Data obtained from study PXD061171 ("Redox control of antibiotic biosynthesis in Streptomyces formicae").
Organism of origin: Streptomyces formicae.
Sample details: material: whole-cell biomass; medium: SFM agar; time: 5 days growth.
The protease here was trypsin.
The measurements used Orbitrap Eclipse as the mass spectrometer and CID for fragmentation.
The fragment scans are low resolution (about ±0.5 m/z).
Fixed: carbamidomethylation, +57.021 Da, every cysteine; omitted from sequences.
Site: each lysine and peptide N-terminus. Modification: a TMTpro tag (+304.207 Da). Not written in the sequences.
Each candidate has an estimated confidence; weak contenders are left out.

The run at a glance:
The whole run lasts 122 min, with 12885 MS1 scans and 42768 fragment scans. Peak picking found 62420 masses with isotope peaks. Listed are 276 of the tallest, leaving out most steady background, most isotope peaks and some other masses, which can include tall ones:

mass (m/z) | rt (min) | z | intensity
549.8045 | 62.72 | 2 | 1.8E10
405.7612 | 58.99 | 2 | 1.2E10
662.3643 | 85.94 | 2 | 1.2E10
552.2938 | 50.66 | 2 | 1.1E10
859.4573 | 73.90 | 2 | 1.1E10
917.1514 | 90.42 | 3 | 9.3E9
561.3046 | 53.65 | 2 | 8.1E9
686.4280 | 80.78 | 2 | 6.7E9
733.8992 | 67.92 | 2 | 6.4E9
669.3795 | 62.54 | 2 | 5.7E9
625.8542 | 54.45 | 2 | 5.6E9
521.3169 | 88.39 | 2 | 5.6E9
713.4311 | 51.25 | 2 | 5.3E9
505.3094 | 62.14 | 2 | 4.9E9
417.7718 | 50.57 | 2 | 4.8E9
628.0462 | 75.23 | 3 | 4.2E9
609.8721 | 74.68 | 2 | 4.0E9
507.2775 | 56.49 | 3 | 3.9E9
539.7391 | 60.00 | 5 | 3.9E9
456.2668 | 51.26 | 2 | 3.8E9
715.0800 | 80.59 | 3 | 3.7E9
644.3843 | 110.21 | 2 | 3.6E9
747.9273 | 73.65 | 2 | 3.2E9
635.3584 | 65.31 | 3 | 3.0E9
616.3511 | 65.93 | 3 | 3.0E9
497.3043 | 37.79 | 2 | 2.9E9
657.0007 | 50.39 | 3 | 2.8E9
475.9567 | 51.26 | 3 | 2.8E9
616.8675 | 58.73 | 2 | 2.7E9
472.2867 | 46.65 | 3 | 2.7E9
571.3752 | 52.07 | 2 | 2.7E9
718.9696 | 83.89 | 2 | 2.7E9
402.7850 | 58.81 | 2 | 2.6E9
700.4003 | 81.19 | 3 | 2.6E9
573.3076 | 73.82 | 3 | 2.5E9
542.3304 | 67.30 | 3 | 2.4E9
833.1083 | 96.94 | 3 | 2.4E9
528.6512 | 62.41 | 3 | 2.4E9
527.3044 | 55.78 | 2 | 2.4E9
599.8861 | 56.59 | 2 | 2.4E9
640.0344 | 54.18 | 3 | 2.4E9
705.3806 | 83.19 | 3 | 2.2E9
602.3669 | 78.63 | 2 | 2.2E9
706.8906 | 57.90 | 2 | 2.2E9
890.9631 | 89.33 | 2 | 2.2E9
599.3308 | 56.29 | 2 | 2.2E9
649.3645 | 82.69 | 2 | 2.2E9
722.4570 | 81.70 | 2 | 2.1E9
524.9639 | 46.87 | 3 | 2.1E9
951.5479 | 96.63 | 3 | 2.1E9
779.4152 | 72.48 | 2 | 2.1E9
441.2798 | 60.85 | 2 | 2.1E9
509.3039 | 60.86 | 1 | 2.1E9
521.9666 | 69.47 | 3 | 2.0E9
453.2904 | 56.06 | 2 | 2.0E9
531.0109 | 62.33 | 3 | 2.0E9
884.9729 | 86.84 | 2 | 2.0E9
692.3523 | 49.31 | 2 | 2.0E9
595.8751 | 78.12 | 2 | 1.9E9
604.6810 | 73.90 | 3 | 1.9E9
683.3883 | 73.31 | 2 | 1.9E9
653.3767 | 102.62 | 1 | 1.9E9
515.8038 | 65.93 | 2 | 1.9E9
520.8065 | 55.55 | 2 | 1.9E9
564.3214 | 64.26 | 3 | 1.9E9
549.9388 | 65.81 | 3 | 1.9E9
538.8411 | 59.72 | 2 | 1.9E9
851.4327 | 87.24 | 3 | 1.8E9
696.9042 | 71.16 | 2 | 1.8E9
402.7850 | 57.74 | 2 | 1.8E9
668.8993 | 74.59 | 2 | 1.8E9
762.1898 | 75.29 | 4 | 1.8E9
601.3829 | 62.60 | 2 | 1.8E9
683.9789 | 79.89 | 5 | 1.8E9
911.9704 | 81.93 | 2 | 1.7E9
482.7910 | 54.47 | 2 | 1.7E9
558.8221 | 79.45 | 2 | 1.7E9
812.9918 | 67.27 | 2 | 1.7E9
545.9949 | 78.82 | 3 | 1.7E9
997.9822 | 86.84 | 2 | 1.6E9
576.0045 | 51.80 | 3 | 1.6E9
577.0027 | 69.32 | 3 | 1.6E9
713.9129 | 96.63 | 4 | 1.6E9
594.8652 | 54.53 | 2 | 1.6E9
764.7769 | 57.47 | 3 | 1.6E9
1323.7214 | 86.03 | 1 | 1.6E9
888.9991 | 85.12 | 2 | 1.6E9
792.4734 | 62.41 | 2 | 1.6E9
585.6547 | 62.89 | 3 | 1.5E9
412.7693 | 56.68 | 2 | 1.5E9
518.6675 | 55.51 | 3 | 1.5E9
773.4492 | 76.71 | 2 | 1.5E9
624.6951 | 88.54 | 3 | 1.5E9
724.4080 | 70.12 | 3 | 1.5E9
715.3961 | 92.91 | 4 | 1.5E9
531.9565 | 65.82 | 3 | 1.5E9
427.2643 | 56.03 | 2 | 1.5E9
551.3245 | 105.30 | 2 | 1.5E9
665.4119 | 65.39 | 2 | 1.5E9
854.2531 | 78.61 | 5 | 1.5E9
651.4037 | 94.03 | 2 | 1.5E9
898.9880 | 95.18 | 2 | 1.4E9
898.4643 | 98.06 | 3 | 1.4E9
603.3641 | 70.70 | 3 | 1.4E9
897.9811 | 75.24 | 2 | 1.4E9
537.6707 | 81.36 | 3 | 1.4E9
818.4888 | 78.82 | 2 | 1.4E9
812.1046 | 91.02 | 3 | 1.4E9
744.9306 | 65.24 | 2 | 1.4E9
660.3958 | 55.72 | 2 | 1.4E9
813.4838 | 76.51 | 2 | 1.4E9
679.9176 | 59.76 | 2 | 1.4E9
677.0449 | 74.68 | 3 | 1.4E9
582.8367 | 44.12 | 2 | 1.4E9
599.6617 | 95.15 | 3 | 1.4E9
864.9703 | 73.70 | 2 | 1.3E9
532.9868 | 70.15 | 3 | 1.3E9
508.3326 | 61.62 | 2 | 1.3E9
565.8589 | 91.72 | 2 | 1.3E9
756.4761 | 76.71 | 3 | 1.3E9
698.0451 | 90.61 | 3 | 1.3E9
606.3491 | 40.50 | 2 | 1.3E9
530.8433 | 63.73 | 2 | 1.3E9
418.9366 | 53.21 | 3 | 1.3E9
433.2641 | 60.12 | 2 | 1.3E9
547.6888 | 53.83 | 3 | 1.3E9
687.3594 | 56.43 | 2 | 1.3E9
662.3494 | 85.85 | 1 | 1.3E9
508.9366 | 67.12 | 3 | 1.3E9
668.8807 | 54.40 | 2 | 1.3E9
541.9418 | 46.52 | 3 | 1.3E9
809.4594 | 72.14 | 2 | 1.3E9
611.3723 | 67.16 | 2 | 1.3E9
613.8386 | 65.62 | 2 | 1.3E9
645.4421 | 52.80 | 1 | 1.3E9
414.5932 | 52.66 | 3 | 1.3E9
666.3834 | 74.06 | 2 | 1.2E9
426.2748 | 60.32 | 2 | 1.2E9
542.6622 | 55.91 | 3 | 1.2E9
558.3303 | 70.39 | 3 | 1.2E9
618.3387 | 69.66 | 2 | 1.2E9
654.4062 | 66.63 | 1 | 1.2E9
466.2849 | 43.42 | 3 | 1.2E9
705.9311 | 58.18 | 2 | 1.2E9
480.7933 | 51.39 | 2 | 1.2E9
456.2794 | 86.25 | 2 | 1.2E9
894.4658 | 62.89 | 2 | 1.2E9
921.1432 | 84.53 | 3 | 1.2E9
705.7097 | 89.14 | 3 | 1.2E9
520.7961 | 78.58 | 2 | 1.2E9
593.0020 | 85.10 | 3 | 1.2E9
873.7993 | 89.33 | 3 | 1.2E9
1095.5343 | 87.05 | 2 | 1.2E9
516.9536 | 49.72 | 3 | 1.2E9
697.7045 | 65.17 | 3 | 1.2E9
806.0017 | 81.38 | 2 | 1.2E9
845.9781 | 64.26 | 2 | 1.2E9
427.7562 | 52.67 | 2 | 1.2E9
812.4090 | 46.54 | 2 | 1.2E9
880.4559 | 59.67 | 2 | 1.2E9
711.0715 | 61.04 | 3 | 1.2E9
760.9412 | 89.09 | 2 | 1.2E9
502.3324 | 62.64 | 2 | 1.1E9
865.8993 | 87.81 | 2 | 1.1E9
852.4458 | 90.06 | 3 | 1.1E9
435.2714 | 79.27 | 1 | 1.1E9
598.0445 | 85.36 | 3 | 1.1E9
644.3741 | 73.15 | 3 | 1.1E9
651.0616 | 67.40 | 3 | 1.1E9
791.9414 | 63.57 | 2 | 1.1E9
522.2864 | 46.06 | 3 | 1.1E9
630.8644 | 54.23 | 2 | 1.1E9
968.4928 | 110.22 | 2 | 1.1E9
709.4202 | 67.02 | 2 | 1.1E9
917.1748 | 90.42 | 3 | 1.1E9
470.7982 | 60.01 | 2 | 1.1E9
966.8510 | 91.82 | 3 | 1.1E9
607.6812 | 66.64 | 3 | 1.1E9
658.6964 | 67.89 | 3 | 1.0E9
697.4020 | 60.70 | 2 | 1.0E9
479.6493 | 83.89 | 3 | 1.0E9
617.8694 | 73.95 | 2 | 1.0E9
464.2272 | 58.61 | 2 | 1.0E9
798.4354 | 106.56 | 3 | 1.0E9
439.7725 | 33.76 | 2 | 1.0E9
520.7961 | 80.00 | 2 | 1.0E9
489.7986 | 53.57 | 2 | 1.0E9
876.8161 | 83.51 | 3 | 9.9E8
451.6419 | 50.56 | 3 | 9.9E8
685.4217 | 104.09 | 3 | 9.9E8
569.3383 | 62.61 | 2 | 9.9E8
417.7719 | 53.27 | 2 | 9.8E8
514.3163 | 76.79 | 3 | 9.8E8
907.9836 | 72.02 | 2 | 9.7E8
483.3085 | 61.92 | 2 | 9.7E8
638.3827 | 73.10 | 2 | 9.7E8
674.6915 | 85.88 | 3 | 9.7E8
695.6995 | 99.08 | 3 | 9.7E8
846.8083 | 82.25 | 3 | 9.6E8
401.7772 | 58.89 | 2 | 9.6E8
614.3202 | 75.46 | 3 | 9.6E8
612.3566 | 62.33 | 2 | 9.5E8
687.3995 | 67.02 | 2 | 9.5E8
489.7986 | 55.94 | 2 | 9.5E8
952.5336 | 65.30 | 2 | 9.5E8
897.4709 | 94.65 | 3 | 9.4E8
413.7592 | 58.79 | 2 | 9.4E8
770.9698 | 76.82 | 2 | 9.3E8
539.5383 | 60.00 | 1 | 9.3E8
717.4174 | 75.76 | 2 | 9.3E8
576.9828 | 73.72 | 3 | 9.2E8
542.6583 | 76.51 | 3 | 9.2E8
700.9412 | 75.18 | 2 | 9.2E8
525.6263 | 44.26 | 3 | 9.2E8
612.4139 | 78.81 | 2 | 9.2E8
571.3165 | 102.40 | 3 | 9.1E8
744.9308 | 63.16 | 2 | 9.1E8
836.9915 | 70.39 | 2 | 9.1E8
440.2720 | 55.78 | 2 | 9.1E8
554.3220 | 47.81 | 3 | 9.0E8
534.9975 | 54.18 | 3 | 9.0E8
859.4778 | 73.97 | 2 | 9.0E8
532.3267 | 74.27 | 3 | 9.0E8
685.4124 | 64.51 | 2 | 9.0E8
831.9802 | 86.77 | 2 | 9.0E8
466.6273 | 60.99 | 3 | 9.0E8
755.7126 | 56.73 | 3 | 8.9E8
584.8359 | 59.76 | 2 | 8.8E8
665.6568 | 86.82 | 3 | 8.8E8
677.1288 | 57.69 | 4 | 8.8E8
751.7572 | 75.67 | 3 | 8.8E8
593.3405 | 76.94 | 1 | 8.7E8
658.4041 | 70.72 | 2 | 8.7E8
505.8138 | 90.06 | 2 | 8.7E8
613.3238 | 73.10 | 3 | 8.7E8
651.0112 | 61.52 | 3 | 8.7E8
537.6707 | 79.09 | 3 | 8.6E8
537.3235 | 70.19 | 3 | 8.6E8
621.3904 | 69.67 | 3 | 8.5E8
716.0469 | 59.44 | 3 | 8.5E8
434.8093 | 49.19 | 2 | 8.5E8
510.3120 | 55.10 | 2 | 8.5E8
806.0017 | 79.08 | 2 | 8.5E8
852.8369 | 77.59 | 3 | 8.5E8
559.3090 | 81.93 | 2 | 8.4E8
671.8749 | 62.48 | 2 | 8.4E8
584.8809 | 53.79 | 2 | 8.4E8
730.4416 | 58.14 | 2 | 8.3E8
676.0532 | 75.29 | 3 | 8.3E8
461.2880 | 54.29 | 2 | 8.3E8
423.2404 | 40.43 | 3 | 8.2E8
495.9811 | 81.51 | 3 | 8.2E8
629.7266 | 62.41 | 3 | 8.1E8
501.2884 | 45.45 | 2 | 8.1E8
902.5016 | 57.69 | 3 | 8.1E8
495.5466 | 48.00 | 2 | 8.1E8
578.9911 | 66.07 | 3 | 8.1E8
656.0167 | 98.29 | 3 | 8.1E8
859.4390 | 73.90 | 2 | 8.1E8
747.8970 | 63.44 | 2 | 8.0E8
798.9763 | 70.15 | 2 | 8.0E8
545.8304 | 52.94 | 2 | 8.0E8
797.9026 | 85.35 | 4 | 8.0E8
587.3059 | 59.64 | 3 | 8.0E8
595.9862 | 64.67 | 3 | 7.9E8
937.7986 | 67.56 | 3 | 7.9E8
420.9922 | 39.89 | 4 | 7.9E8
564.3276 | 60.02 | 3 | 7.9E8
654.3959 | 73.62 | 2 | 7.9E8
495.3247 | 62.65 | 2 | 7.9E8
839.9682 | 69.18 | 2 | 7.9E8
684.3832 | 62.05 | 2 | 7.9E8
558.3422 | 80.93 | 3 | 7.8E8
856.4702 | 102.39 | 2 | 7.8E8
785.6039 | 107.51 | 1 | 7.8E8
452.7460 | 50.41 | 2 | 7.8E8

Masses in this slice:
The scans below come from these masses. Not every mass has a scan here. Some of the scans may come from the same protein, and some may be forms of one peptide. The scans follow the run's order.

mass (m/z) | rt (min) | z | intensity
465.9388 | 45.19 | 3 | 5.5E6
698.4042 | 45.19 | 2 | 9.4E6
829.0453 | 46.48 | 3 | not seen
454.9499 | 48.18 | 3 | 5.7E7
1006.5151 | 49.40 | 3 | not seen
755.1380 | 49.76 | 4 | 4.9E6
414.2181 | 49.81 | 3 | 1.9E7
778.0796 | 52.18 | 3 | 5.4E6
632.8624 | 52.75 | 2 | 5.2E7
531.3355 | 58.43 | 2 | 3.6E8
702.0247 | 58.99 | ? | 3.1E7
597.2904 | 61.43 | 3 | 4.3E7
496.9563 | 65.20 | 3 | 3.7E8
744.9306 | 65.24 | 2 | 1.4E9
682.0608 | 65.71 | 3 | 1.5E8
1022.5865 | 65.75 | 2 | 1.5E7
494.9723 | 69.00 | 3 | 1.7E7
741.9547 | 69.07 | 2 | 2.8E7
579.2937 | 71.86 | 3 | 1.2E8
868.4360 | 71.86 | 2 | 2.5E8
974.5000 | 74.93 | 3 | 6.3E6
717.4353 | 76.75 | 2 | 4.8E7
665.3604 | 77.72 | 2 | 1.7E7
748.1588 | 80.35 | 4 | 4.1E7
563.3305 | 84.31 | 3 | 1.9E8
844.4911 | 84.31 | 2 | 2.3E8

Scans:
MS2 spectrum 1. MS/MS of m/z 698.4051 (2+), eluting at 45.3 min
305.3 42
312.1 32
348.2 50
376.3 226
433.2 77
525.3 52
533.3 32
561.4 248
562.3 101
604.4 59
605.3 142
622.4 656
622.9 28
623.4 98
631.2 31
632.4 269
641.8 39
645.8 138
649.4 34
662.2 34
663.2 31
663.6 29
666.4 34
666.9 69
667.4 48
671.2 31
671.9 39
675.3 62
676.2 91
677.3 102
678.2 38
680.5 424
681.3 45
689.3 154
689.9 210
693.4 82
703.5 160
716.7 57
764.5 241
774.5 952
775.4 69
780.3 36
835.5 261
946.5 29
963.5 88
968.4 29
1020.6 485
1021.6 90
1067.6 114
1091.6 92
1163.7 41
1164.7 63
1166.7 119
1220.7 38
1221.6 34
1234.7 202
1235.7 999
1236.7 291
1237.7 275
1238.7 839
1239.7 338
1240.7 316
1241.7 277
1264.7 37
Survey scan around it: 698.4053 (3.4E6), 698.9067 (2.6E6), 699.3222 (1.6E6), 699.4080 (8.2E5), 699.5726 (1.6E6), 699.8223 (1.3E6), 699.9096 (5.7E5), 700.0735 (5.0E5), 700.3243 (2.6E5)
Top hit: AGQAAAPPVGPR
Confidence in the match: 0.99
Other possibilities: none close
Source protein: Yip1 domain-containing protein (KY5_4220c, A0A291QCD6)
Peak identities: [(348.2, "a1"), (376.3, "b1"), (433.2, "b2"), (525.3, "y5"), (533.3, "a3"), (561.4, "b3"), (562.3, "b3 iso1"), (622.4, "y6"), (632.4, "b4"), (689.3, "precursor-H2O++"), (693.4, "y7"), (703.5, "b5"), (764.5, "y8"), (774.5, "b6"), (775.4, "b6 iso1"), (835.5, "y9"), (946.5, "y10-NH3"), (963.5, "y10"), (1020.6, "y11"), (1021.6, "y11 iso1"), (1067.6, "b9")]

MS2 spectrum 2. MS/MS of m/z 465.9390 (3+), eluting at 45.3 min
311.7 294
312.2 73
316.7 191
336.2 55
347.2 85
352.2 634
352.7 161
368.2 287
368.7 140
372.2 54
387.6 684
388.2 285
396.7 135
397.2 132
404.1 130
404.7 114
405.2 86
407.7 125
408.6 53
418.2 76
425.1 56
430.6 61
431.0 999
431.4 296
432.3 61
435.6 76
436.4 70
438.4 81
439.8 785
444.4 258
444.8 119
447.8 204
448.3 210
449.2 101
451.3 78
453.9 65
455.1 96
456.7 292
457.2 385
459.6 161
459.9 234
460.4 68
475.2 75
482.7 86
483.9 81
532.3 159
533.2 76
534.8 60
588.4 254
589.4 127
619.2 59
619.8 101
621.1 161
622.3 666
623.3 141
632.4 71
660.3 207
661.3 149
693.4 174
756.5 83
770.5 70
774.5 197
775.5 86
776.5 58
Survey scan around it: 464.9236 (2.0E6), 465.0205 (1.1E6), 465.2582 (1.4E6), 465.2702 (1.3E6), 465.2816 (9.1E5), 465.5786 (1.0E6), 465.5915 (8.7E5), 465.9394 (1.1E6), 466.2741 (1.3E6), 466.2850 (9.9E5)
The same neutral mass as scan 1, in a different charge state and at about the same time. The peaks in common include that scan's b4, b6, y6 and y7.
Top hit: AGQAAAPPVGPR
Confidence in the match: 0.90
Other possibilities: none close
Source protein: Yip1 domain-containing protein (KY5_4220c, A0A291QCD6)
Peak identities: [(311.7, "y6++"), (347.2, "y7++"), (387.6, "b6++"), (418.2, "y9++"), (622.3, "y6"), (623.3, "y6 iso1"), (632.4, "b4"), (693.4, "y7"), (774.5, "b6"), (775.5, "b6 iso1")]

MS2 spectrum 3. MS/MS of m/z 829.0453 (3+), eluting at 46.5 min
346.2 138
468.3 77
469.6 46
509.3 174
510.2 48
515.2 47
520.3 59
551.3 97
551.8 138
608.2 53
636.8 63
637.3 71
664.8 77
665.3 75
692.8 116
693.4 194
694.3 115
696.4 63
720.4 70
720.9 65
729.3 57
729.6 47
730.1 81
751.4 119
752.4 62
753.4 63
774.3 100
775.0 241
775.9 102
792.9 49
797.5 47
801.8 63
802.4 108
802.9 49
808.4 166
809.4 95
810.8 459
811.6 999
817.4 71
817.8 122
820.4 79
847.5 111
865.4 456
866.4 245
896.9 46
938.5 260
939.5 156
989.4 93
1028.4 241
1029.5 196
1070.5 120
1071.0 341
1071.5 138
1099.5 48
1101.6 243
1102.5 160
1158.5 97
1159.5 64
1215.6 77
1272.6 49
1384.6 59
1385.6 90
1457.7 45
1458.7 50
Top hit: YGGGGGGQYGGGGQYGGGGQYGGGR
Confidence in the match: 0.99
Other possibilities: none close
Source protein: Yip1 domain-containing protein (KY5_4220c, A0A291QCD6)
Peak identities: [(346.2, "y4"), (468.3, "b1"), (509.3, "y5"), (510.2, "y5 iso1"), (551.3, "b9++"), (636.8, "b12++"), (637.3, "y6"), (665.3, "b13++"), (692.8, "y16++"), (696.4, "b5"), (720.4, "b14-H2O++"), (729.3, "b14++"), (751.4, "y8"), (752.4, "y8 iso1"), (753.4, "b6"), (774.3, "y17++"), (808.4, "y9"), (809.4, "y9 iso1"), (810.8, "b15++"), (847.5, "y10-H2O"), (865.4, "y10"), (866.4, "y10 iso1"), (938.5, "b8"), (939.5, "b8 iso1"), (989.4, "b20++"), (1028.4, "y11"), (1029.5, "y11 iso1"), (1070.5, "b21++"), (1101.6, "b9"), (1102.5, "b9 iso1"), (1158.5, "b10"), (1159.5, "b10 iso1"), (1215.6, "b11"), (1272.6, "b12"), (1384.6, "y16"), (1457.7, "b14"), (1458.7, "b14 iso1")]

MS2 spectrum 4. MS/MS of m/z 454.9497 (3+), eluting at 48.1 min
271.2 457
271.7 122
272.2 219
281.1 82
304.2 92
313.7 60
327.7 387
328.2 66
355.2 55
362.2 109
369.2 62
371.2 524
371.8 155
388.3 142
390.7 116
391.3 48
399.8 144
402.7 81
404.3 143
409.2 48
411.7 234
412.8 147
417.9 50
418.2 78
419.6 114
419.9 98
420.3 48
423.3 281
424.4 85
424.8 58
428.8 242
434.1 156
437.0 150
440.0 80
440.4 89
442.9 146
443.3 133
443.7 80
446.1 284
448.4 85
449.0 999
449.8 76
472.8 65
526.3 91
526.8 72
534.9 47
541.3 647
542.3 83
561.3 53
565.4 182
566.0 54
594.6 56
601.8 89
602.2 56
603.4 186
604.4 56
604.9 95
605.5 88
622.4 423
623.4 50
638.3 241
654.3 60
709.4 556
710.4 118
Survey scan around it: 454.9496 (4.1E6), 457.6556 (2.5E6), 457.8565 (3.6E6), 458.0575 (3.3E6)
Top hit: VHLSGNK
Confidence in the match: 0.98
Other possibilities: none close
Source protein: Large ribosomal subunit protein uL13 (rplM, A0A291QEI3)
Peak identities: [(271.2, "b2++"), (327.7, "b3++"), (355.2, "y4++"), (371.2, "b4++"), (399.8, "b5++"), (404.3, "b1"), (411.7, "y5++"), (449.0, "precursor-H2O+++"), (541.3, "b2"), (542.3, "b2 iso1"), (565.4, "y2"), (622.4, "y3"), (623.4, "y3 iso1"), (654.3, "b3"), (709.4, "y4"), (710.4, "y4 iso1")]

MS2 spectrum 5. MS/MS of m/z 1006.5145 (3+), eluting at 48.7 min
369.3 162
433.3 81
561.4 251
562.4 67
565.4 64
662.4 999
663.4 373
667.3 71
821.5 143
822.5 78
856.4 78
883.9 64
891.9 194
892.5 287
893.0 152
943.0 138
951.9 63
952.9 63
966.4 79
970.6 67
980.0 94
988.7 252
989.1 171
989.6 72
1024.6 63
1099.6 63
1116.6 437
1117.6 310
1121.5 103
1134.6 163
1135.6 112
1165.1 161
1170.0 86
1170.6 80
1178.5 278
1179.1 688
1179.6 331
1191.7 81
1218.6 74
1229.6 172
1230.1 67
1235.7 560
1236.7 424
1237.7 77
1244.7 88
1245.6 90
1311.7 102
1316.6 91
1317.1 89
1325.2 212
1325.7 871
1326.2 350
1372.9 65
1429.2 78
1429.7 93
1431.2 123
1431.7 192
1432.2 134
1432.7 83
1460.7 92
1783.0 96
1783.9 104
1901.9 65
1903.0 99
Top hit: QQPYGQQTPQGQQQPYGHPPVPPR
Confidence in the match: 0.99
Other possibilities: none close
Source protein: Yip1 domain-containing protein (KY5_4220c, A0A291QCD6)
Peak identities: [(369.3, "y3"), (433.3, "b1"), (561.4, "b2"), (562.4, "b2 iso1"), (565.4, "y5"), (662.4, "y6"), (663.4, "y6 iso1"), (821.5, "b4"), (822.5, "b4 iso1"), (856.4, "y8"), (892.5, "y16++"), (1116.6, "y10"), (1117.6, "y10 iso1"), (1134.6, "b7"), (1135.6, "b7 iso1"), (1178.5, "b18++"), (1235.7, "b8"), (1236.7, "b8 iso1"), (1244.7, "y11"), (1325.2, "b21++"), (1372.9, "y12"), (1460.7, "b10"), (1783.0, "y16"), (1783.9, "y16 iso1"), (1901.9, "b14")]

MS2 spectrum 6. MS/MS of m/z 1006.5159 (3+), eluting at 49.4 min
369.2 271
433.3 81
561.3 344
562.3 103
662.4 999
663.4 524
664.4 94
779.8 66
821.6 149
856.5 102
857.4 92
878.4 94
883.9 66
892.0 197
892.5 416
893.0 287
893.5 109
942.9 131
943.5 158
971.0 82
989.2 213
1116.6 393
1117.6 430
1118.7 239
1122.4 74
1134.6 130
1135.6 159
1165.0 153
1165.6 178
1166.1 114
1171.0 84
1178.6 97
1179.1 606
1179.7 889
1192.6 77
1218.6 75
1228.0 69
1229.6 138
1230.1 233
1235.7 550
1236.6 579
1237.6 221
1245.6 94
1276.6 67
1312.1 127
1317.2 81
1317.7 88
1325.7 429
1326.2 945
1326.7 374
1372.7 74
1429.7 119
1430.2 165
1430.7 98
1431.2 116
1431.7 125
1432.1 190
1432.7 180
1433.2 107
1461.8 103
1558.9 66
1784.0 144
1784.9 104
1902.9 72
The same precursor as scan 5. Recurring here: that scan's b7, b8, y3, y6, y8, y10, y12 and y16++.
Top hit: QQPYGQQTPQGQQQPYGHPPVPPR
Confidence in the match: 0.99
Other possibilities: none close
Source protein: Yip1 domain-containing protein (KY5_4220c, A0A291QCD6)
Peak identities: [(369.2, "y3"), (433.3, "b1"), (561.3, "b2"), (562.3, "b2 iso1"), (662.4, "y6"), (663.4, "y6 iso1"), (779.8, "y14++"), (821.6, "b4"), (856.5, "y8"), (878.4, "b5 or b13-H2O++"), (892.0, "y16++"), (1116.6, "y10"), (1117.6, "b7-NH3"), (1118.7, "b7-NH3 iso1"), (1134.6, "b7"), (1179.1, "b18++"), (1235.7, "b8"), (1372.7, "y12")]

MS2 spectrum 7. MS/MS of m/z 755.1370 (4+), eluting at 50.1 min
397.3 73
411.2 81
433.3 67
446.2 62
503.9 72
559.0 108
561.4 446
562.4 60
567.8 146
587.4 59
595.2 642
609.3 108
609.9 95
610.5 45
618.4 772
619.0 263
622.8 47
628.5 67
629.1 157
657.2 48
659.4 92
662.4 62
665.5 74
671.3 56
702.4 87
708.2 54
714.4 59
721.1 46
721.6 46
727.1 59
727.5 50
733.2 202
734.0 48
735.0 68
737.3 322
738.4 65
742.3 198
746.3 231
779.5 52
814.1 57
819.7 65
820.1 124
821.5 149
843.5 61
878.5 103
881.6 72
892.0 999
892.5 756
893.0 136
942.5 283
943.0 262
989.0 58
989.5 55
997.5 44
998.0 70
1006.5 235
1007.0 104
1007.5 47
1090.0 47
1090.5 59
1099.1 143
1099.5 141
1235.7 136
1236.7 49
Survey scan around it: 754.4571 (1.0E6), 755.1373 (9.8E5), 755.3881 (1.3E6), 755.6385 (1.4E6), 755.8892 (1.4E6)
Same neutral mass as scan 5, at another charge. Shared peaks include that scan's b1, b2, b4, b8, y6 and y16++.
Top hit: QQPYGQQTPQGQQQPYGHPPVPPR
Confidence in the match: 0.99
Other possibilities: none close
Source protein: Yip1 domain-containing protein (KY5_4220c, A0A291QCD6)
Peak identities: [(433.3, "b1"), (559.0, "y10++"), (561.4, "b2"), (562.4, "b2 iso1"), (567.8, "b7++"), (595.2, "y16+++"), (618.4, "b8++"), (629.1, "y17+++"), (662.4, "y6"), (733.2, "y20+++"), (779.5, "y14++"), (820.1, "y22+++"), (821.5, "b4"), (843.5, "y15++"), (878.5, "b5"), (892.0, "y16++"), (942.5, "y17++ or b14-H2O++"), (989.5, "b6-NH3"), (1006.5, "b6 or y18++"), (1099.1, "y20++"), (1235.7, "b8"), (1236.7, "b8 iso1")]

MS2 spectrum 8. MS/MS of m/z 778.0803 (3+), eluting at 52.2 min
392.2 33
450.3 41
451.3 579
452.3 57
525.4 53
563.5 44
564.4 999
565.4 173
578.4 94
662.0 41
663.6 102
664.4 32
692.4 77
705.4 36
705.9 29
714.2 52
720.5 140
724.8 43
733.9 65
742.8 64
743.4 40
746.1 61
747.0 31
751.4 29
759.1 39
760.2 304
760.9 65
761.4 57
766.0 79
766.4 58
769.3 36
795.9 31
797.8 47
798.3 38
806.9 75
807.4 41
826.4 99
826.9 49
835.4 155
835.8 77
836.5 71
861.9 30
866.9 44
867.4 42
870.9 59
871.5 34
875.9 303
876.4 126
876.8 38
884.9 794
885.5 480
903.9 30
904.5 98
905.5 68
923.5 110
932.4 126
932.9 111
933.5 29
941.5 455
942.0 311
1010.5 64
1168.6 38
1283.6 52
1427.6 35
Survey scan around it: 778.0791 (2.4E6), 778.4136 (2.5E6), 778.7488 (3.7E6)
Top hit: SSVNSGSSGTDGSGAGGVIK
Confidence in the match: 0.99
Other possibilities: none close
Source protein: Putative two-component system response regulator (KY5_5237, A0A291QFN5)
Peak identities: [(392.2, "b1"), (451.3, "y1"), (452.3, "y1 iso1"), (564.4, "y2"), (565.4, "y2 iso1"), (578.4, "b3"), (663.6, "y3"), (692.4, "b4"), (720.5, "y4"), (733.9, "b14-H2O++"), (761.4, "b5-H2O"), (806.9, "b16++"), (826.4, "b17-H2O++"), (835.4, "b17++"), (875.9, "b18-H2O++"), (884.9, "b18++"), (923.5, "b7"), (932.4, "b19-H2O++"), (941.5, "b19++"), (1010.5, "b8"), (1168.6, "b10"), (1283.6, "b11"), (1427.6, "b13")]

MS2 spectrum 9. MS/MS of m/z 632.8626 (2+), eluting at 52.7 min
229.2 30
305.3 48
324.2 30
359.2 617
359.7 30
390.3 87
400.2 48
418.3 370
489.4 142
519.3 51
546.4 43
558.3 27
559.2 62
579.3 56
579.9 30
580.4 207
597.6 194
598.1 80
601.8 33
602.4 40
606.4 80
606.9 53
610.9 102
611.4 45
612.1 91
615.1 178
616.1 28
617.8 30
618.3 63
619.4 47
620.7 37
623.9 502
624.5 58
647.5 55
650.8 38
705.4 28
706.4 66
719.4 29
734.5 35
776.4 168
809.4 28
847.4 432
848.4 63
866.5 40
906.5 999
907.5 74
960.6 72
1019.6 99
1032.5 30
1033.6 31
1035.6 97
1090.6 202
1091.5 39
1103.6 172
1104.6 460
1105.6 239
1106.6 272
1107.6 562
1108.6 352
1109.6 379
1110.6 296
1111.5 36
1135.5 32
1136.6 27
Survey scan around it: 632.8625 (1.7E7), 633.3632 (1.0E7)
Top hit: LAGTSGDLAR
Confidence in the match: 0.99
Other possibilities: none close
Source protein: NADPH:quinone oxidoreductase 2 (KY5_4741c, A0A291QDH8)
Peak identities: [(229.2, "y2-NH3"), (359.2, "y3"), (390.3, "a1"), (418.3, "b1"), (489.4, "b2"), (546.4, "b3"), (618.3, "y6"), (623.9, "precursor-H2O++"), (647.5, "b4"), (706.4, "a5"), (719.4, "y7"), (734.5, "b5"), (776.4, "y8"), (847.4, "y9"), (848.4, "y9 iso1"), (906.5, "b7"), (907.5, "b7 iso1"), (1019.6, "b8"), (1090.6, "b9"), (1091.5, "b9 iso1")]

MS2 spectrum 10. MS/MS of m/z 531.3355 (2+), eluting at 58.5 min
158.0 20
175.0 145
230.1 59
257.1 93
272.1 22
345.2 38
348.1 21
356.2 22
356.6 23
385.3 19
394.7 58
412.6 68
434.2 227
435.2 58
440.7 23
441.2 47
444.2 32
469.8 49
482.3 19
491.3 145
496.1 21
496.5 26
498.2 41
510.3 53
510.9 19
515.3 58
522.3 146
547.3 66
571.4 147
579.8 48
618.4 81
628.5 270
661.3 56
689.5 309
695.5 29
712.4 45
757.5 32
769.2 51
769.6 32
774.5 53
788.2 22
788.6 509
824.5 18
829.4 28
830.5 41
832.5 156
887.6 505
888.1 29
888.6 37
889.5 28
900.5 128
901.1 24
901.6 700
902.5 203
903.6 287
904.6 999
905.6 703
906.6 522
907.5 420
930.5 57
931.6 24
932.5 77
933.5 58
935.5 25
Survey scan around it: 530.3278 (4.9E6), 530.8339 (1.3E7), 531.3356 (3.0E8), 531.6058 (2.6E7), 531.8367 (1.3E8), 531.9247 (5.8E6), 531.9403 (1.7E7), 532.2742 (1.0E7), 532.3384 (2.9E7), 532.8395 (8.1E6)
Top hit: EIAAVVR
Confidence in the match: 0.99
Other possibilities: none close
Source protein: NADPH:quinone oxidoreductase 2 (KY5_4741c, A0A291QDH8)
Peak identities: [(175.0, "y1"), (356.2, "y3-NH3"), (434.2, "b1"), (435.2, "b1 iso1"), (444.2, "y4"), (498.2, "y5-NH3"), (515.3, "y5"), (522.3, "precursor-H2O++"), (547.3, "b2"), (618.4, "b3"), (628.5, "y6"), (689.5, "b4"), (788.6, "b5"), (887.6, "b6")]

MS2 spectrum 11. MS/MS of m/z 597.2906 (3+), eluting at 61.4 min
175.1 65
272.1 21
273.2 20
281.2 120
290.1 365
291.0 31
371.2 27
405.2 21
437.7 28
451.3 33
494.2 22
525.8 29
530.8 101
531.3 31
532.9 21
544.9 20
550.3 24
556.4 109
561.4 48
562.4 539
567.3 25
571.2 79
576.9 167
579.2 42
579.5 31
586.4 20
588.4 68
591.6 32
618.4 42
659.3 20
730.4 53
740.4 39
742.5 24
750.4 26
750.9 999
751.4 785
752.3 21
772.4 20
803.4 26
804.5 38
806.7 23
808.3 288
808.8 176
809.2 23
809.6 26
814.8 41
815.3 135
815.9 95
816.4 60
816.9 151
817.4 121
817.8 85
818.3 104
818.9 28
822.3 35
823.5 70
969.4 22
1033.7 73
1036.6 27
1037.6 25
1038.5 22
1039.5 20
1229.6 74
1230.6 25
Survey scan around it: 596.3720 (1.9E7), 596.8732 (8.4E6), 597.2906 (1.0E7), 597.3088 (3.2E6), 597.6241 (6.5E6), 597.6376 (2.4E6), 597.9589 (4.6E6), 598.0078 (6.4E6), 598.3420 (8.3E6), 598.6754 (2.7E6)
Top hit: AGQGWFYDRDDR
Confidence in the match: 0.99
Other possibilities: none close
Source protein: Maltodextrin glucosidase (KY5_1495c, A0A291Q4T6)
Peak identities: [(175.1, "y1"), (281.2, "y4++ or b3++"), (290.1, "y2"), (618.4, "b4"), (750.9, "b10++"), (804.5, "b5"), (808.3, "b11++")]

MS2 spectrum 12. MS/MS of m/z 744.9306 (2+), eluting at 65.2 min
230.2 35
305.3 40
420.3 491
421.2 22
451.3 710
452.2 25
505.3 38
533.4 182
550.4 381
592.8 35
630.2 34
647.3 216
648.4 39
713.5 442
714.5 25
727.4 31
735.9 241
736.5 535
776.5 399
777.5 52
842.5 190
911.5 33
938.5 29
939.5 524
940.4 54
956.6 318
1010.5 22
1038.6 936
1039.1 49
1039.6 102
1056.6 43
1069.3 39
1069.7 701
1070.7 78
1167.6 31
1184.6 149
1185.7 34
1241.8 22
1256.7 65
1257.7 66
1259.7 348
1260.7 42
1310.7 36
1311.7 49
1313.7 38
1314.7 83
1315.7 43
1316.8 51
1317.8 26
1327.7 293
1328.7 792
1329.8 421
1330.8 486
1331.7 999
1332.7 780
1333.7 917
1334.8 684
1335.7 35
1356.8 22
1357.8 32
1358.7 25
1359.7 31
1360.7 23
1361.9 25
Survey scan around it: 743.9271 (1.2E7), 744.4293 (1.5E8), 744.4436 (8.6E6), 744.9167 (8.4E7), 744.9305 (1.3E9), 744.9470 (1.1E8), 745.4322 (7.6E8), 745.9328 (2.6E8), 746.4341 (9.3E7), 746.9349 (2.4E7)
Top hit: DLNEYVK
Confidence in the match: 0.99
Other possibilities: none close
Source protein: Alkyl hydroperoxide reductase E (KY5_2445c, A0A291Q7J0)
Peak identities: [(420.3, "b1"), (421.2, "b1 iso1"), (451.3, "y1"), (452.2, "y1 iso1"), (533.4, "b2"), (550.4, "y2"), (630.2, "b3-NH3"), (647.3, "b3"), (648.4, "b3 iso1"), (713.5, "y3"), (714.5, "y3 iso1"), (735.9, "precursor-H2O++"), (776.5, "b4"), (777.5, "b4 iso1"), (842.5, "y4"), (911.5, "a5"), (938.5, "y5-H2O"), (939.5, "b5"), (940.4, "b5 iso1"), (956.6, "y5"), (1038.6, "b6"), (1069.7, "y6"), (1070.7, "y6 iso1")]

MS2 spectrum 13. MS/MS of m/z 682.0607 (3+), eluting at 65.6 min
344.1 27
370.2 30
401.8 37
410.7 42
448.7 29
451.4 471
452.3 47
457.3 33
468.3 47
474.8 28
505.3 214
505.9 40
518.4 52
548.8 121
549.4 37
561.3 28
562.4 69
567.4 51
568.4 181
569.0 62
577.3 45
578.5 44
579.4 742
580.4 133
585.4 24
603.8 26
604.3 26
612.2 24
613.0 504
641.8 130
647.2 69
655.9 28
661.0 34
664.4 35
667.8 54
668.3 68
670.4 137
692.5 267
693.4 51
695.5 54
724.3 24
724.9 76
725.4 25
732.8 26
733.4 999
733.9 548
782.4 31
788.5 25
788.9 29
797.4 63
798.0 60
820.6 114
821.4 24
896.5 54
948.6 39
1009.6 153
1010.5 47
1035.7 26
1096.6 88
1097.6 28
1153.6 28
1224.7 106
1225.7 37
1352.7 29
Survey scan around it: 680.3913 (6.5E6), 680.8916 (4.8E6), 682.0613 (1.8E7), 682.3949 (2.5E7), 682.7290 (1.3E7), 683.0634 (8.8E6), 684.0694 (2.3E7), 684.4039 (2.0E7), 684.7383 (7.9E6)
Top hit: YVGASNLSGAQLQK
Confidence in the match: 0.99
Other possibilities: none close
Source protein: L-fuco-beta-pyranose dehydrogenase (KY5_6304c, A0A291QIB2)
Peak identities: [(410.7, "y4++"), (451.4, "y1"), (452.3, "y1 iso1"), (468.3, "b1"), (505.3, "b7++"), (518.4, "y7++"), (548.8, "b8++"), (562.4, "y2-NH3"), (567.4, "b2"), (568.4, "b9-H2O++"), (579.4, "y2"), (580.4, "y2 iso1"), (613.0, "b10++"), (692.5, "y3"), (693.4, "y3 iso1"), (695.5, "b4"), (733.4, "b12++"), (782.4, "b5"), (820.6, "y4"), (821.4, "y4 iso1"), (896.5, "b6"), (948.6, "y6"), (1009.6, "b7"), (1010.5, "b7 iso1"), (1035.7, "y7"), (1096.6, "b8"), (1097.6, "b8 iso1"), (1153.6, "b9"), (1224.7, "b10"), (1225.7, "b10 iso1"), (1352.7, "b11")]

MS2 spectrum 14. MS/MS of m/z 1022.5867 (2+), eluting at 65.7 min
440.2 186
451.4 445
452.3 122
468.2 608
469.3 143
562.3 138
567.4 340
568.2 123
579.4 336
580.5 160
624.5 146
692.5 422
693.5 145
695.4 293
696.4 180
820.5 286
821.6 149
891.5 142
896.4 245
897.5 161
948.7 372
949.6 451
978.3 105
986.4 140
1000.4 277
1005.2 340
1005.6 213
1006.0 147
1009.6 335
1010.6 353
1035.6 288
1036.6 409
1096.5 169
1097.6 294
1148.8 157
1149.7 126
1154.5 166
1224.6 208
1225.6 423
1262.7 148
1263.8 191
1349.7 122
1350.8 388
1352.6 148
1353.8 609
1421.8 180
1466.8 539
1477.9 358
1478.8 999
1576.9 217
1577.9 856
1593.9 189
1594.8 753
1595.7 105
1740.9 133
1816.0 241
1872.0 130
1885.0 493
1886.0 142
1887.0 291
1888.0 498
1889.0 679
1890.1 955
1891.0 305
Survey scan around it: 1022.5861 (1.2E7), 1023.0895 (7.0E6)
The same neutral mass as scan 13, in a different charge state and at about the same time. Recurring here: that scan's b10, b11, y1, y2, y3, y4, y6 and y7.
Top hit: YVGASNLSGAQLQK
Confidence in the match: 0.99
Other possibilities: none close
Source protein: L-fuco-beta-pyranose dehydrogenase (KY5_6304c, A0A291QIB2)
Peak identities: [(440.2, "a1"), (451.4, "y1"), (452.3, "y1 iso1"), (468.2, "b1"), (469.3, "b1 iso1"), (567.4, "b2"), (568.2, "b2 iso1"), (579.4, "y2"), (580.5, "y2 iso1"), (624.5, "b3"), (692.5, "y3"), (693.5, "y3 iso1"), (695.4, "b4"), (820.5, "y4"), (821.6, "y4 iso1"), (891.5, "y5"), (896.4, "b6"), (897.5, "b6 iso1"), (948.7, "y6"), (1009.6, "b7"), (1035.6, "y7"), (1148.8, "y8"), (1149.7, "y8 iso1"), (1224.6, "b10"), (1262.7, "y9"), (1349.7, "y10"), (1352.6, "b11"), (1477.9, "y12"), (1576.9, "y13"), (1593.9, "b13")]

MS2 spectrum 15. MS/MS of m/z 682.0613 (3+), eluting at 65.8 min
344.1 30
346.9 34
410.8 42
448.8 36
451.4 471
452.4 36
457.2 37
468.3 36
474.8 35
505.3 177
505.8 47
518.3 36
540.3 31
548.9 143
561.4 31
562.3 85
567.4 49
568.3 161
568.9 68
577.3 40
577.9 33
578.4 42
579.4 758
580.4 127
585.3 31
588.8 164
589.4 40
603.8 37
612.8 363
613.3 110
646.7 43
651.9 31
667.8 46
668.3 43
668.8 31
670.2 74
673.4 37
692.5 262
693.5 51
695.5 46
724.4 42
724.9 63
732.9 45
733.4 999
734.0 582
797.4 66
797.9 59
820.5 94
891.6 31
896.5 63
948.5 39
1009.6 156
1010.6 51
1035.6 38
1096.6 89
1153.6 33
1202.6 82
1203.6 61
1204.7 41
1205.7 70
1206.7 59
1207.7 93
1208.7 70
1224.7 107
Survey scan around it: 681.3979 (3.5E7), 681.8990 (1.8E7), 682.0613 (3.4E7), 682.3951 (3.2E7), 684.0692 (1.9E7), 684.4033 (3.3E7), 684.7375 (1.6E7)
Same precursor as scan 13 and at about the same time. The peaks in common include scan 13's y1, y2, y3, y4, y4++, y6, y7 and y7++.
Top hit: YVGASNLSGAQLQK
Confidence in the match: 0.99
Other possibilities: none close
Source protein: L-fuco-beta-pyranose dehydrogenase (KY5_6304c, A0A291QIB2)
Peak identities: [(410.8, "y4++"), (451.4, "y1"), (452.4, "y1 iso1"), (468.3, "b1"), (505.3, "b7++"), (518.3, "y7++"), (548.9, "b8++"), (561.4, "y2-H2O"), (562.3, "y2-NH3"), (567.4, "b2"), (568.3, "b9-H2O++"), (577.3, "b9++"), (579.4, "y2"), (580.4, "y2 iso1"), (612.8, "b10++"), (692.5, "y3"), (693.5, "y3 iso1"), (695.5, "b4"), (733.4, "b12++"), (820.5, "y4"), (891.6, "y5"), (896.5, "b6"), (948.5, "y6"), (1009.6, "b7"), (1010.6, "b7 iso1"), (1035.6, "y7"), (1096.6, "b8"), (1153.6, "b9"), (1224.7, "b10")]

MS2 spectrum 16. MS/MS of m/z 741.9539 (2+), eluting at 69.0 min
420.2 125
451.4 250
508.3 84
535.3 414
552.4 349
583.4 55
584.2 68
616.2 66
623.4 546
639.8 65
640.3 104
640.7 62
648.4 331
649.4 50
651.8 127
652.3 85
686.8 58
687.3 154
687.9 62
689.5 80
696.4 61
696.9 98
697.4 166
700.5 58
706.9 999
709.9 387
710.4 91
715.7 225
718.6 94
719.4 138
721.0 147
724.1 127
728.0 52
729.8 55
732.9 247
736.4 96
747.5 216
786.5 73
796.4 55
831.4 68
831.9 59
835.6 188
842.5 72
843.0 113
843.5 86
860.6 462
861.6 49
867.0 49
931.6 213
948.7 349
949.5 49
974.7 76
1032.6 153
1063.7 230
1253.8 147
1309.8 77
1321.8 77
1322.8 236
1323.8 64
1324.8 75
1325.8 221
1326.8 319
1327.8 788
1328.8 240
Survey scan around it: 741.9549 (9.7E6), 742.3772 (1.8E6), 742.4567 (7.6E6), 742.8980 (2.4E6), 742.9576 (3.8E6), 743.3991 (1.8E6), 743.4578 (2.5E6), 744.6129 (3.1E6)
Top hit: DDLVIATK
Confidence in the match: 0.99
Other possibilities: none close
Source protein: L-fuco-beta-pyranose dehydrogenase (KY5_6304c, A0A291QIB2)
Peak identities: [(420.2, "b1"), (451.4, "y1"), (535.3, "b2"), (552.4, "y2"), (623.4, "y3"), (648.4, "b3"), (649.4, "b3 iso1"), (718.6, "y4-H2O"), (719.4, "y4-NH3 or a4"), (732.9, "precursor-H2O++"), (736.4, "y4"), (747.5, "b4"), (835.6, "y5"), (842.5, "b5-H2O"), (860.6, "b5"), (861.6, "b5 iso1"), (931.6, "b6"), (948.7, "y6"), (949.5, "y6 iso1"), (1032.6, "b7"), (1063.7, "y7")]

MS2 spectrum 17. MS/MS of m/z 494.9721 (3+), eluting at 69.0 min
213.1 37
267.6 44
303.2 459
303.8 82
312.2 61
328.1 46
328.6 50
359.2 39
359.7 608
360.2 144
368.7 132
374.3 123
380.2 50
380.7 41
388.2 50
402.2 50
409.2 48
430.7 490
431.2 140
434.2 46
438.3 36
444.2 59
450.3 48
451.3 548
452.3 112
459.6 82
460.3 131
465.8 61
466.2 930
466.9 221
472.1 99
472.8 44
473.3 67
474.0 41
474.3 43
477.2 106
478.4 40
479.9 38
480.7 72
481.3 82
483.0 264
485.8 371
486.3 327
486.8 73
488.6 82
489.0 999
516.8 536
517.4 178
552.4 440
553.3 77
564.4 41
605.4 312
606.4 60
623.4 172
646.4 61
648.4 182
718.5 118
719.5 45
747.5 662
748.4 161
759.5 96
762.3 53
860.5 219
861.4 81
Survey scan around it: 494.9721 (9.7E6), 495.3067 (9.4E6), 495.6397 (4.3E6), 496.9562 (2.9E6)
Top hit: DEVVLATK
Confidence in the match: 0.85
Other possibilities: none close
Peak identities: [(312.2, "y3++"), (368.7, "y4++"), (374.3, "b4++"), (430.7, "b5++"), (451.3, "y1"), (452.3, "y1 iso1"), (466.2, "b6++"), (489.0, "precursor-H2O+++"), (516.8, "b7++"), (552.4, "y2"), (553.3, "y2 iso1"), (605.4, "y3-H2O"), (623.4, "y3"), (648.4, "b3"), (718.5, "y4-H2O"), (747.5, "b4"), (748.4, "b4 iso1"), (860.5, "b5"), (861.4, "b5 iso1")]

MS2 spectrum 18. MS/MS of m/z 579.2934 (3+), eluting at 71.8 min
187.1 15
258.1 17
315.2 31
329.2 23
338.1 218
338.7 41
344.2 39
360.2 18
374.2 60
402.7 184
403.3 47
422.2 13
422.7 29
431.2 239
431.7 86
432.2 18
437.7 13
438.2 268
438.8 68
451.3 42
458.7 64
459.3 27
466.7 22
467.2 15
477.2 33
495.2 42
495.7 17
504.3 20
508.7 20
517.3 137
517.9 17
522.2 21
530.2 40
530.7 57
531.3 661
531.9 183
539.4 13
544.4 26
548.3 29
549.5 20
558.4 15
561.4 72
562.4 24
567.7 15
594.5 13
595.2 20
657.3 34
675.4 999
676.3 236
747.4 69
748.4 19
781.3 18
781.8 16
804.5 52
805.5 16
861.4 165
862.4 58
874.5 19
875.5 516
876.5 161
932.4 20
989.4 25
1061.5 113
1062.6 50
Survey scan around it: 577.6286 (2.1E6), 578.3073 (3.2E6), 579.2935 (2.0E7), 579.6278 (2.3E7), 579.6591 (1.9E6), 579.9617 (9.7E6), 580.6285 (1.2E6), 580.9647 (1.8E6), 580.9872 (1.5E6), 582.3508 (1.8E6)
Top hit: AQGWGAWPTCAAR
Confidence in the match: 0.99
Other possibilities: none close
Source protein: Peptidoglycan-binding protein (KY5_1652c, A0A291Q4H4)
Peak identities: [(329.2, "y6-H2O++"), (338.1, "y6++"), (402.7, "b5++"), (431.2, "y7++"), (438.2, "b6++"), (459.3, "y4-H2O"), (466.7, "y8++"), (477.2, "y4"), (495.2, "y9++"), (504.3, "b2"), (531.3, "b7++"), (544.4, "b3-NH3"), (561.4, "b3"), (562.4, "b3 iso1"), (657.3, "y6-H2O"), (675.4, "y6"), (676.3, "y6 iso1"), (747.4, "b4"), (748.4, "b4 iso1"), (804.5, "b5"), (805.5, "b5 iso1"), (861.4, "y7"), (862.4, "y7 iso1"), (875.5, "b6"), (876.5, "b6 iso1"), (932.4, "y8"), (989.4, "y9"), (1061.5, "b7"), (1062.6, "b7 iso1")]

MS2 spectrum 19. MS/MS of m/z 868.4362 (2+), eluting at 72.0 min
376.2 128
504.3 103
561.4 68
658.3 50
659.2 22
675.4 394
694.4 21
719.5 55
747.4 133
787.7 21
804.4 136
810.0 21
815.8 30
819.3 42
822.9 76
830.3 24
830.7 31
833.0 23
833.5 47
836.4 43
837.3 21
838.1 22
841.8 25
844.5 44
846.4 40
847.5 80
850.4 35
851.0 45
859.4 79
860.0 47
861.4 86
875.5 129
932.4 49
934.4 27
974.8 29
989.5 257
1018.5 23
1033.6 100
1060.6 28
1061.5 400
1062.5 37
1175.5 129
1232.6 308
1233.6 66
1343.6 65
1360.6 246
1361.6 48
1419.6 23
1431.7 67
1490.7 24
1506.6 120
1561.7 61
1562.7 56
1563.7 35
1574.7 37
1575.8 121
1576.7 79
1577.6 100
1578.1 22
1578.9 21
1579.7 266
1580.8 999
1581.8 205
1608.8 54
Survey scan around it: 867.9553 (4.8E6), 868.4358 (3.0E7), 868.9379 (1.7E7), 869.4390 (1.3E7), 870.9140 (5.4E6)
The same neutral mass as scan 18, at another charge and at about the same time. Recurring here: that scan's b4, b5, b6, b7, y6, y7, y8 and y9.
Top hit: AQGWGAWPTCAAR
Confidence in the match: 0.99
Other possibilities: none close
Source protein: Peptidoglycan-binding protein (KY5_1652c, A0A291Q4H4)
Peak identities: [(376.2, "b1"), (504.3, "b2"), (561.4, "b3"), (658.3, "y6-NH3"), (659.2, "y6-NH3 iso1"), (675.4, "y6"), (719.5, "a4"), (747.4, "b4"), (804.4, "b5"), (847.5, "a6"), (861.4, "y7"), (875.5, "b6"), (932.4, "y8"), (989.5, "y9"), (1033.6, "a7"), (1061.5, "b7"), (1062.5, "b7 iso1"), (1175.5, "y10"), (1232.6, "y11"), (1233.6, "y11 iso1"), (1343.6, "y12-NH3"), (1360.6, "y12"), (1361.6, "y12 iso1"), (1419.6, "b10"), (1490.7, "b11"), (1561.7, "b12"), (1562.7, "b12 iso1")]

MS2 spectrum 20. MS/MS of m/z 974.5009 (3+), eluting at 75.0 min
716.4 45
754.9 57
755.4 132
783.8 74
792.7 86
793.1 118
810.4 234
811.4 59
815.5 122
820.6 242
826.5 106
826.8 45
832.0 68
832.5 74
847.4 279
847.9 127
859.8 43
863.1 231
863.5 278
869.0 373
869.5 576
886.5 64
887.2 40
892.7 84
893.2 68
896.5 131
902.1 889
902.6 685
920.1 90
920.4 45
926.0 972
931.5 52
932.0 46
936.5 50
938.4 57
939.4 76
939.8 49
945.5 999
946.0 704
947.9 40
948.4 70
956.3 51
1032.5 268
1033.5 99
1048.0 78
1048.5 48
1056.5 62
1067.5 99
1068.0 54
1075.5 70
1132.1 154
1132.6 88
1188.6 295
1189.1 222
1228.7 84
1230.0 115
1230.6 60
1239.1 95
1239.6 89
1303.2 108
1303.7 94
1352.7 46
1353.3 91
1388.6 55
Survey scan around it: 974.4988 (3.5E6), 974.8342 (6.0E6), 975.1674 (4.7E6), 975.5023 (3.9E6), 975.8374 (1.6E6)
Top hit: VYAGDQHPHGAQQPVPFEITQVAQ
Confidence in the match: 0.99
Other possibilities: none close
Source protein: Large ribosomal subunit protein uL13 (rplM, A0A291QEI3)
Peak identities: [(810.4, "b5"), (811.4, "b5 iso1"), (847.4, "b13++"), (869.5, "b21+++"), (902.1, "b22+++"), (926.0, "b23+++"), (938.4, "b6"), (945.5, "b15++"), (1032.5, "y9"), (1033.5, "y9 iso1"), (1056.5, "y19++"), (1067.5, "b17++"), (1075.5, "b7"), (1132.1, "b18++"), (1188.6, "b19++"), (1228.7, "y11"), (1239.1, "b20++"), (1303.2, "b21++"), (1352.7, "b22++")]

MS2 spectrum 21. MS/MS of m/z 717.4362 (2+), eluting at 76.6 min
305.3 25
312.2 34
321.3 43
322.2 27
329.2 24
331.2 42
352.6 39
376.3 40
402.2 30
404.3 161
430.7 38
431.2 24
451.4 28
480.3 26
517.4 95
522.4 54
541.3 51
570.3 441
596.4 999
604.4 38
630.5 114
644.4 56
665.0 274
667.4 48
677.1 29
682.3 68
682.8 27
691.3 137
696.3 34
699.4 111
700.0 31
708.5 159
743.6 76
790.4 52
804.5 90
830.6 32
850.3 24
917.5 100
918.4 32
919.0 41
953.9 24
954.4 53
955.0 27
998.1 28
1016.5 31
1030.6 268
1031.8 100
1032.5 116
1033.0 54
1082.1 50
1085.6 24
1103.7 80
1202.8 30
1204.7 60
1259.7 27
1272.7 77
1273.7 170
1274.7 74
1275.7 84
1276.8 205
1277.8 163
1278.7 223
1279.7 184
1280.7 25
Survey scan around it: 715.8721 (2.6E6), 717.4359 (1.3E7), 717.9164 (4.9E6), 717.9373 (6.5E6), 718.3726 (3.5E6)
Top hit: VLLISGSEVGR
Confidence in the match: 0.99
Other possibilities: none close
Source protein: NADPH:quinone oxidoreductase 2 (KY5_4741c, A0A291QDH8)
Peak identities: [(331.2, "y3"), (376.3, "a1"), (404.3, "b1"), (517.4, "b2"), (604.4, "y6"), (630.5, "b3"), (691.3, "y7"), (708.5, "precursor-H2O++"), (743.6, "b4"), (804.5, "y8"), (830.6, "b5"), (917.5, "y9"), (918.4, "y9 iso1"), (1030.6, "y10"), (1031.8, "y10 iso1"), (1085.6, "b8-H2O"), (1103.7, "b8"), (1202.8, "b9"), (1259.7, "b10")]

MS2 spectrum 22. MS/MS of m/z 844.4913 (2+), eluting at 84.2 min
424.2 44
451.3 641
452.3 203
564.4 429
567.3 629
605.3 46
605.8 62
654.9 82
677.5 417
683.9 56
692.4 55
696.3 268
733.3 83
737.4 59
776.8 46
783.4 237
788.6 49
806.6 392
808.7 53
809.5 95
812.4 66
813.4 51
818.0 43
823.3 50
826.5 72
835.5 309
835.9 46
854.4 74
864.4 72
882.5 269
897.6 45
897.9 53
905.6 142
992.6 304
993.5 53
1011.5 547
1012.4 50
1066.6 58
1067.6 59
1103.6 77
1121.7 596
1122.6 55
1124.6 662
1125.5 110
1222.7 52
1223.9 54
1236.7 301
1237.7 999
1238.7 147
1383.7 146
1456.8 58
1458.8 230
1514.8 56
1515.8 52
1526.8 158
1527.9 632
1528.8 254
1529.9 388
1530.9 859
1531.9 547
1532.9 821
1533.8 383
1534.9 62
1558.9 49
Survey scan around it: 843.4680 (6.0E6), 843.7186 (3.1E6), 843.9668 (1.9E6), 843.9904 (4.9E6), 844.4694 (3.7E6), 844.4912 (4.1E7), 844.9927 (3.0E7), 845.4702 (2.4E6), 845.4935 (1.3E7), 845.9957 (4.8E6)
Top hit: FDESVELLK
Confidence in the match: 0.99
Other possibilities: none close
Source protein: Glutamyl-tRNA(Gln) amidotransferase subunit A (gatA, A0ABY3WLT0)
Peak identities: [(424.2, "a1"), (451.3, "y1"), (452.3, "b1"), (564.4, "y2"), (567.3, "b2"), (677.5, "y3"), (696.3, "b3"), (783.4, "b4"), (788.6, "y4-H2O"), (806.6, "y4"), (835.5, "precursor-H2O++"), (854.4, "a5"), (864.4, "b5-H2O"), (882.5, "b5"), (905.6, "y5"), (992.6, "y6"), (1011.5, "b6"), (1012.4, "b6 iso1"), (1121.7, "y7"), (1122.6, "y7 iso1"), (1124.6, "b7"), (1125.5, "b7 iso1"), (1236.7, "y8"), (1237.7, "b8"), (1238.7, "b8 iso1")]

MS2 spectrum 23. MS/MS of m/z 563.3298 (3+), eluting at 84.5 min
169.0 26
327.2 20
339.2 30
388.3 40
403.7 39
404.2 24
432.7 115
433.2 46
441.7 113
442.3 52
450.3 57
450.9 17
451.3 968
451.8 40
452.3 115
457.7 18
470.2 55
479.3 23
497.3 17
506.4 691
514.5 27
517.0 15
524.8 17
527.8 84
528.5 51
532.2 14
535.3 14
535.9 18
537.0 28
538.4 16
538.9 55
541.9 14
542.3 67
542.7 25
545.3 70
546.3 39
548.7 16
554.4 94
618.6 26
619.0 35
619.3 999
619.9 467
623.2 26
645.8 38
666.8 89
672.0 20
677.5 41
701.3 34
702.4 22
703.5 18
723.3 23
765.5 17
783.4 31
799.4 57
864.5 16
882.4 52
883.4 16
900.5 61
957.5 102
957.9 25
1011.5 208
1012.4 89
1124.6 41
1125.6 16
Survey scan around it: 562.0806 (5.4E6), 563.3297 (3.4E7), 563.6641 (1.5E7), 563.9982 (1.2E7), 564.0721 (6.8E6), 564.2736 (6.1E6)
The same neutral mass as scan 22, at another charge and at about the same time. Shared peaks include that scan's b4, b5, b6, b7, y1 and y3.
Top hit: FDESVELLK
Confidence in the match: 0.99
Other possibilities: none close
Source protein: Glutamyl-tRNA(Gln) amidotransferase subunit A (gatA, A0ABY3WLT0)
Peak identities: [(339.2, "y3++"), (403.7, "y4++"), (432.7, "b5-H2O++"), (441.7, "b5++"), (451.3, "y1"), (506.4, "b6++"), (619.0, "y8++"), (677.5, "y3"), (783.4, "b4"), (882.4, "b5"), (883.4, "b5 iso1"), (1011.5, "b6"), (1012.4, "b6 iso1"), (1124.6, "b7"), (1125.6, "b7 iso1")]

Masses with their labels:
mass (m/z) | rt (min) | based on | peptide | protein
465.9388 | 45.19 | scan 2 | AGQAAAPPVGPR | Yip1 domain-containing protein (A0A291QCD6)
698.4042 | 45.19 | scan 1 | AGQAAAPPVGPR | Yip1 domain-containing protein (A0A291QCD6)
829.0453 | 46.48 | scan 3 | YGGGGGGQYGGGGQYGGGGQYGGGR | Yip1 domain-containing protein (A0A291QCD6)
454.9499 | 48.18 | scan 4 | VHLSGNK | rplM
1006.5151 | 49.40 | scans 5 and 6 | QQPYGQQTPQGQQQPYGHPPVPPR | Yip1 domain-containing protein (A0A291QCD6)
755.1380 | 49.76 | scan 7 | QQPYGQQTPQGQQQPYGHPPVPPR | Yip1 domain-containing protein (A0A291QCD6)
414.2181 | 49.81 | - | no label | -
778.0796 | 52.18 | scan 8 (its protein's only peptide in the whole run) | SSVNSGSSGTDGSGAGGVIK | Putative two-component system response regulator (A0A291QFN5) (rests on one peptide)
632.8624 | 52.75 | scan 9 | LAGTSGDLAR | NADPH:quinone oxidoreductase 2 (A0A291QDH8)
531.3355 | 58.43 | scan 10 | EIAAVVR | NADPH:quinone oxidoreductase 2 (A0A291QDH8)
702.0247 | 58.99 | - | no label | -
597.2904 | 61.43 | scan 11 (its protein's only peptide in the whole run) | AGQGWFYDRDDR | Maltodextrin glucosidase (A0A291Q4T6) (rests on one peptide)
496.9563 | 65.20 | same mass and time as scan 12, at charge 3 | DLNEYVK | Alkyl hydroperoxide reductase E (A0A291Q7J0)
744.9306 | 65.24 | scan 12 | DLNEYVK | Alkyl hydroperoxide reductase E (A0A291Q7J0)
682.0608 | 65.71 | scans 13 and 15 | YVGASNLSGAQLQK | L-fuco-beta-pyranose dehydrogenase (A0A291QIB2)
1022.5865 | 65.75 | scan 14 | YVGASNLSGAQLQK | L-fuco-beta-pyranose dehydrogenase (A0A291QIB2)
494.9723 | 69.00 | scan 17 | DEVVLATK | -
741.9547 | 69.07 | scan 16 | DDLVIATK | L-fuco-beta-pyranose dehydrogenase (A0A291QIB2)
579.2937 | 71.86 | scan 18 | AQGWGAWPTCAAR | Peptidoglycan-binding protein (A0A291Q4H4)
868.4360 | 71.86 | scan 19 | AQGWGAWPTCAAR | Peptidoglycan-binding protein (A0A291Q4H4)
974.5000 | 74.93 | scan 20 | VYAGDQHPHGAQQPVPFEITQVAQ | rplM
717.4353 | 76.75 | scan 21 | VLLISGSEVGR | NADPH:quinone oxidoreductase 2 (A0A291QDH8)
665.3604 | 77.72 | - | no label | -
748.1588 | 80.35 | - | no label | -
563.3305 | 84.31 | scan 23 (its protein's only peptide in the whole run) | FDESVELLK | gatA (rests on one peptide)
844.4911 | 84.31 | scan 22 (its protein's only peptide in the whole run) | FDESVELLK | gatA (rests on one peptide)

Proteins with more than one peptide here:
- Scans 1, 2, 3, 5, 6 and 7: 3 peptides of Yip1 domain-containing protein (KY5_4220c, A0A291QCD6). These scans cover residues 23-46, 66-90 and 155-166 of its 343 residues.
- Scans 4 and 20: 2 peptides of Large ribosomal subunit protein uL13 (rplM, A0A291QEI3). These scans cover residues 62-68 and 124-147 of its 147 residues.
- Scans 9, 10 and 21: 3 peptides of NADPH:quinone oxidoreductase 2 (KY5_4741c, A0A291QDH8). These scans cover residues 29-35, 71-81 and 258-267 of its 286 residues.
- Scans 13, 14, 15 and 16: 2 peptides of L-fuco-beta-pyranose dehydrogenase (KY5_6304c, A0A291QIB2). These scans cover residues 72-79 and 146-159 of its 337 residues.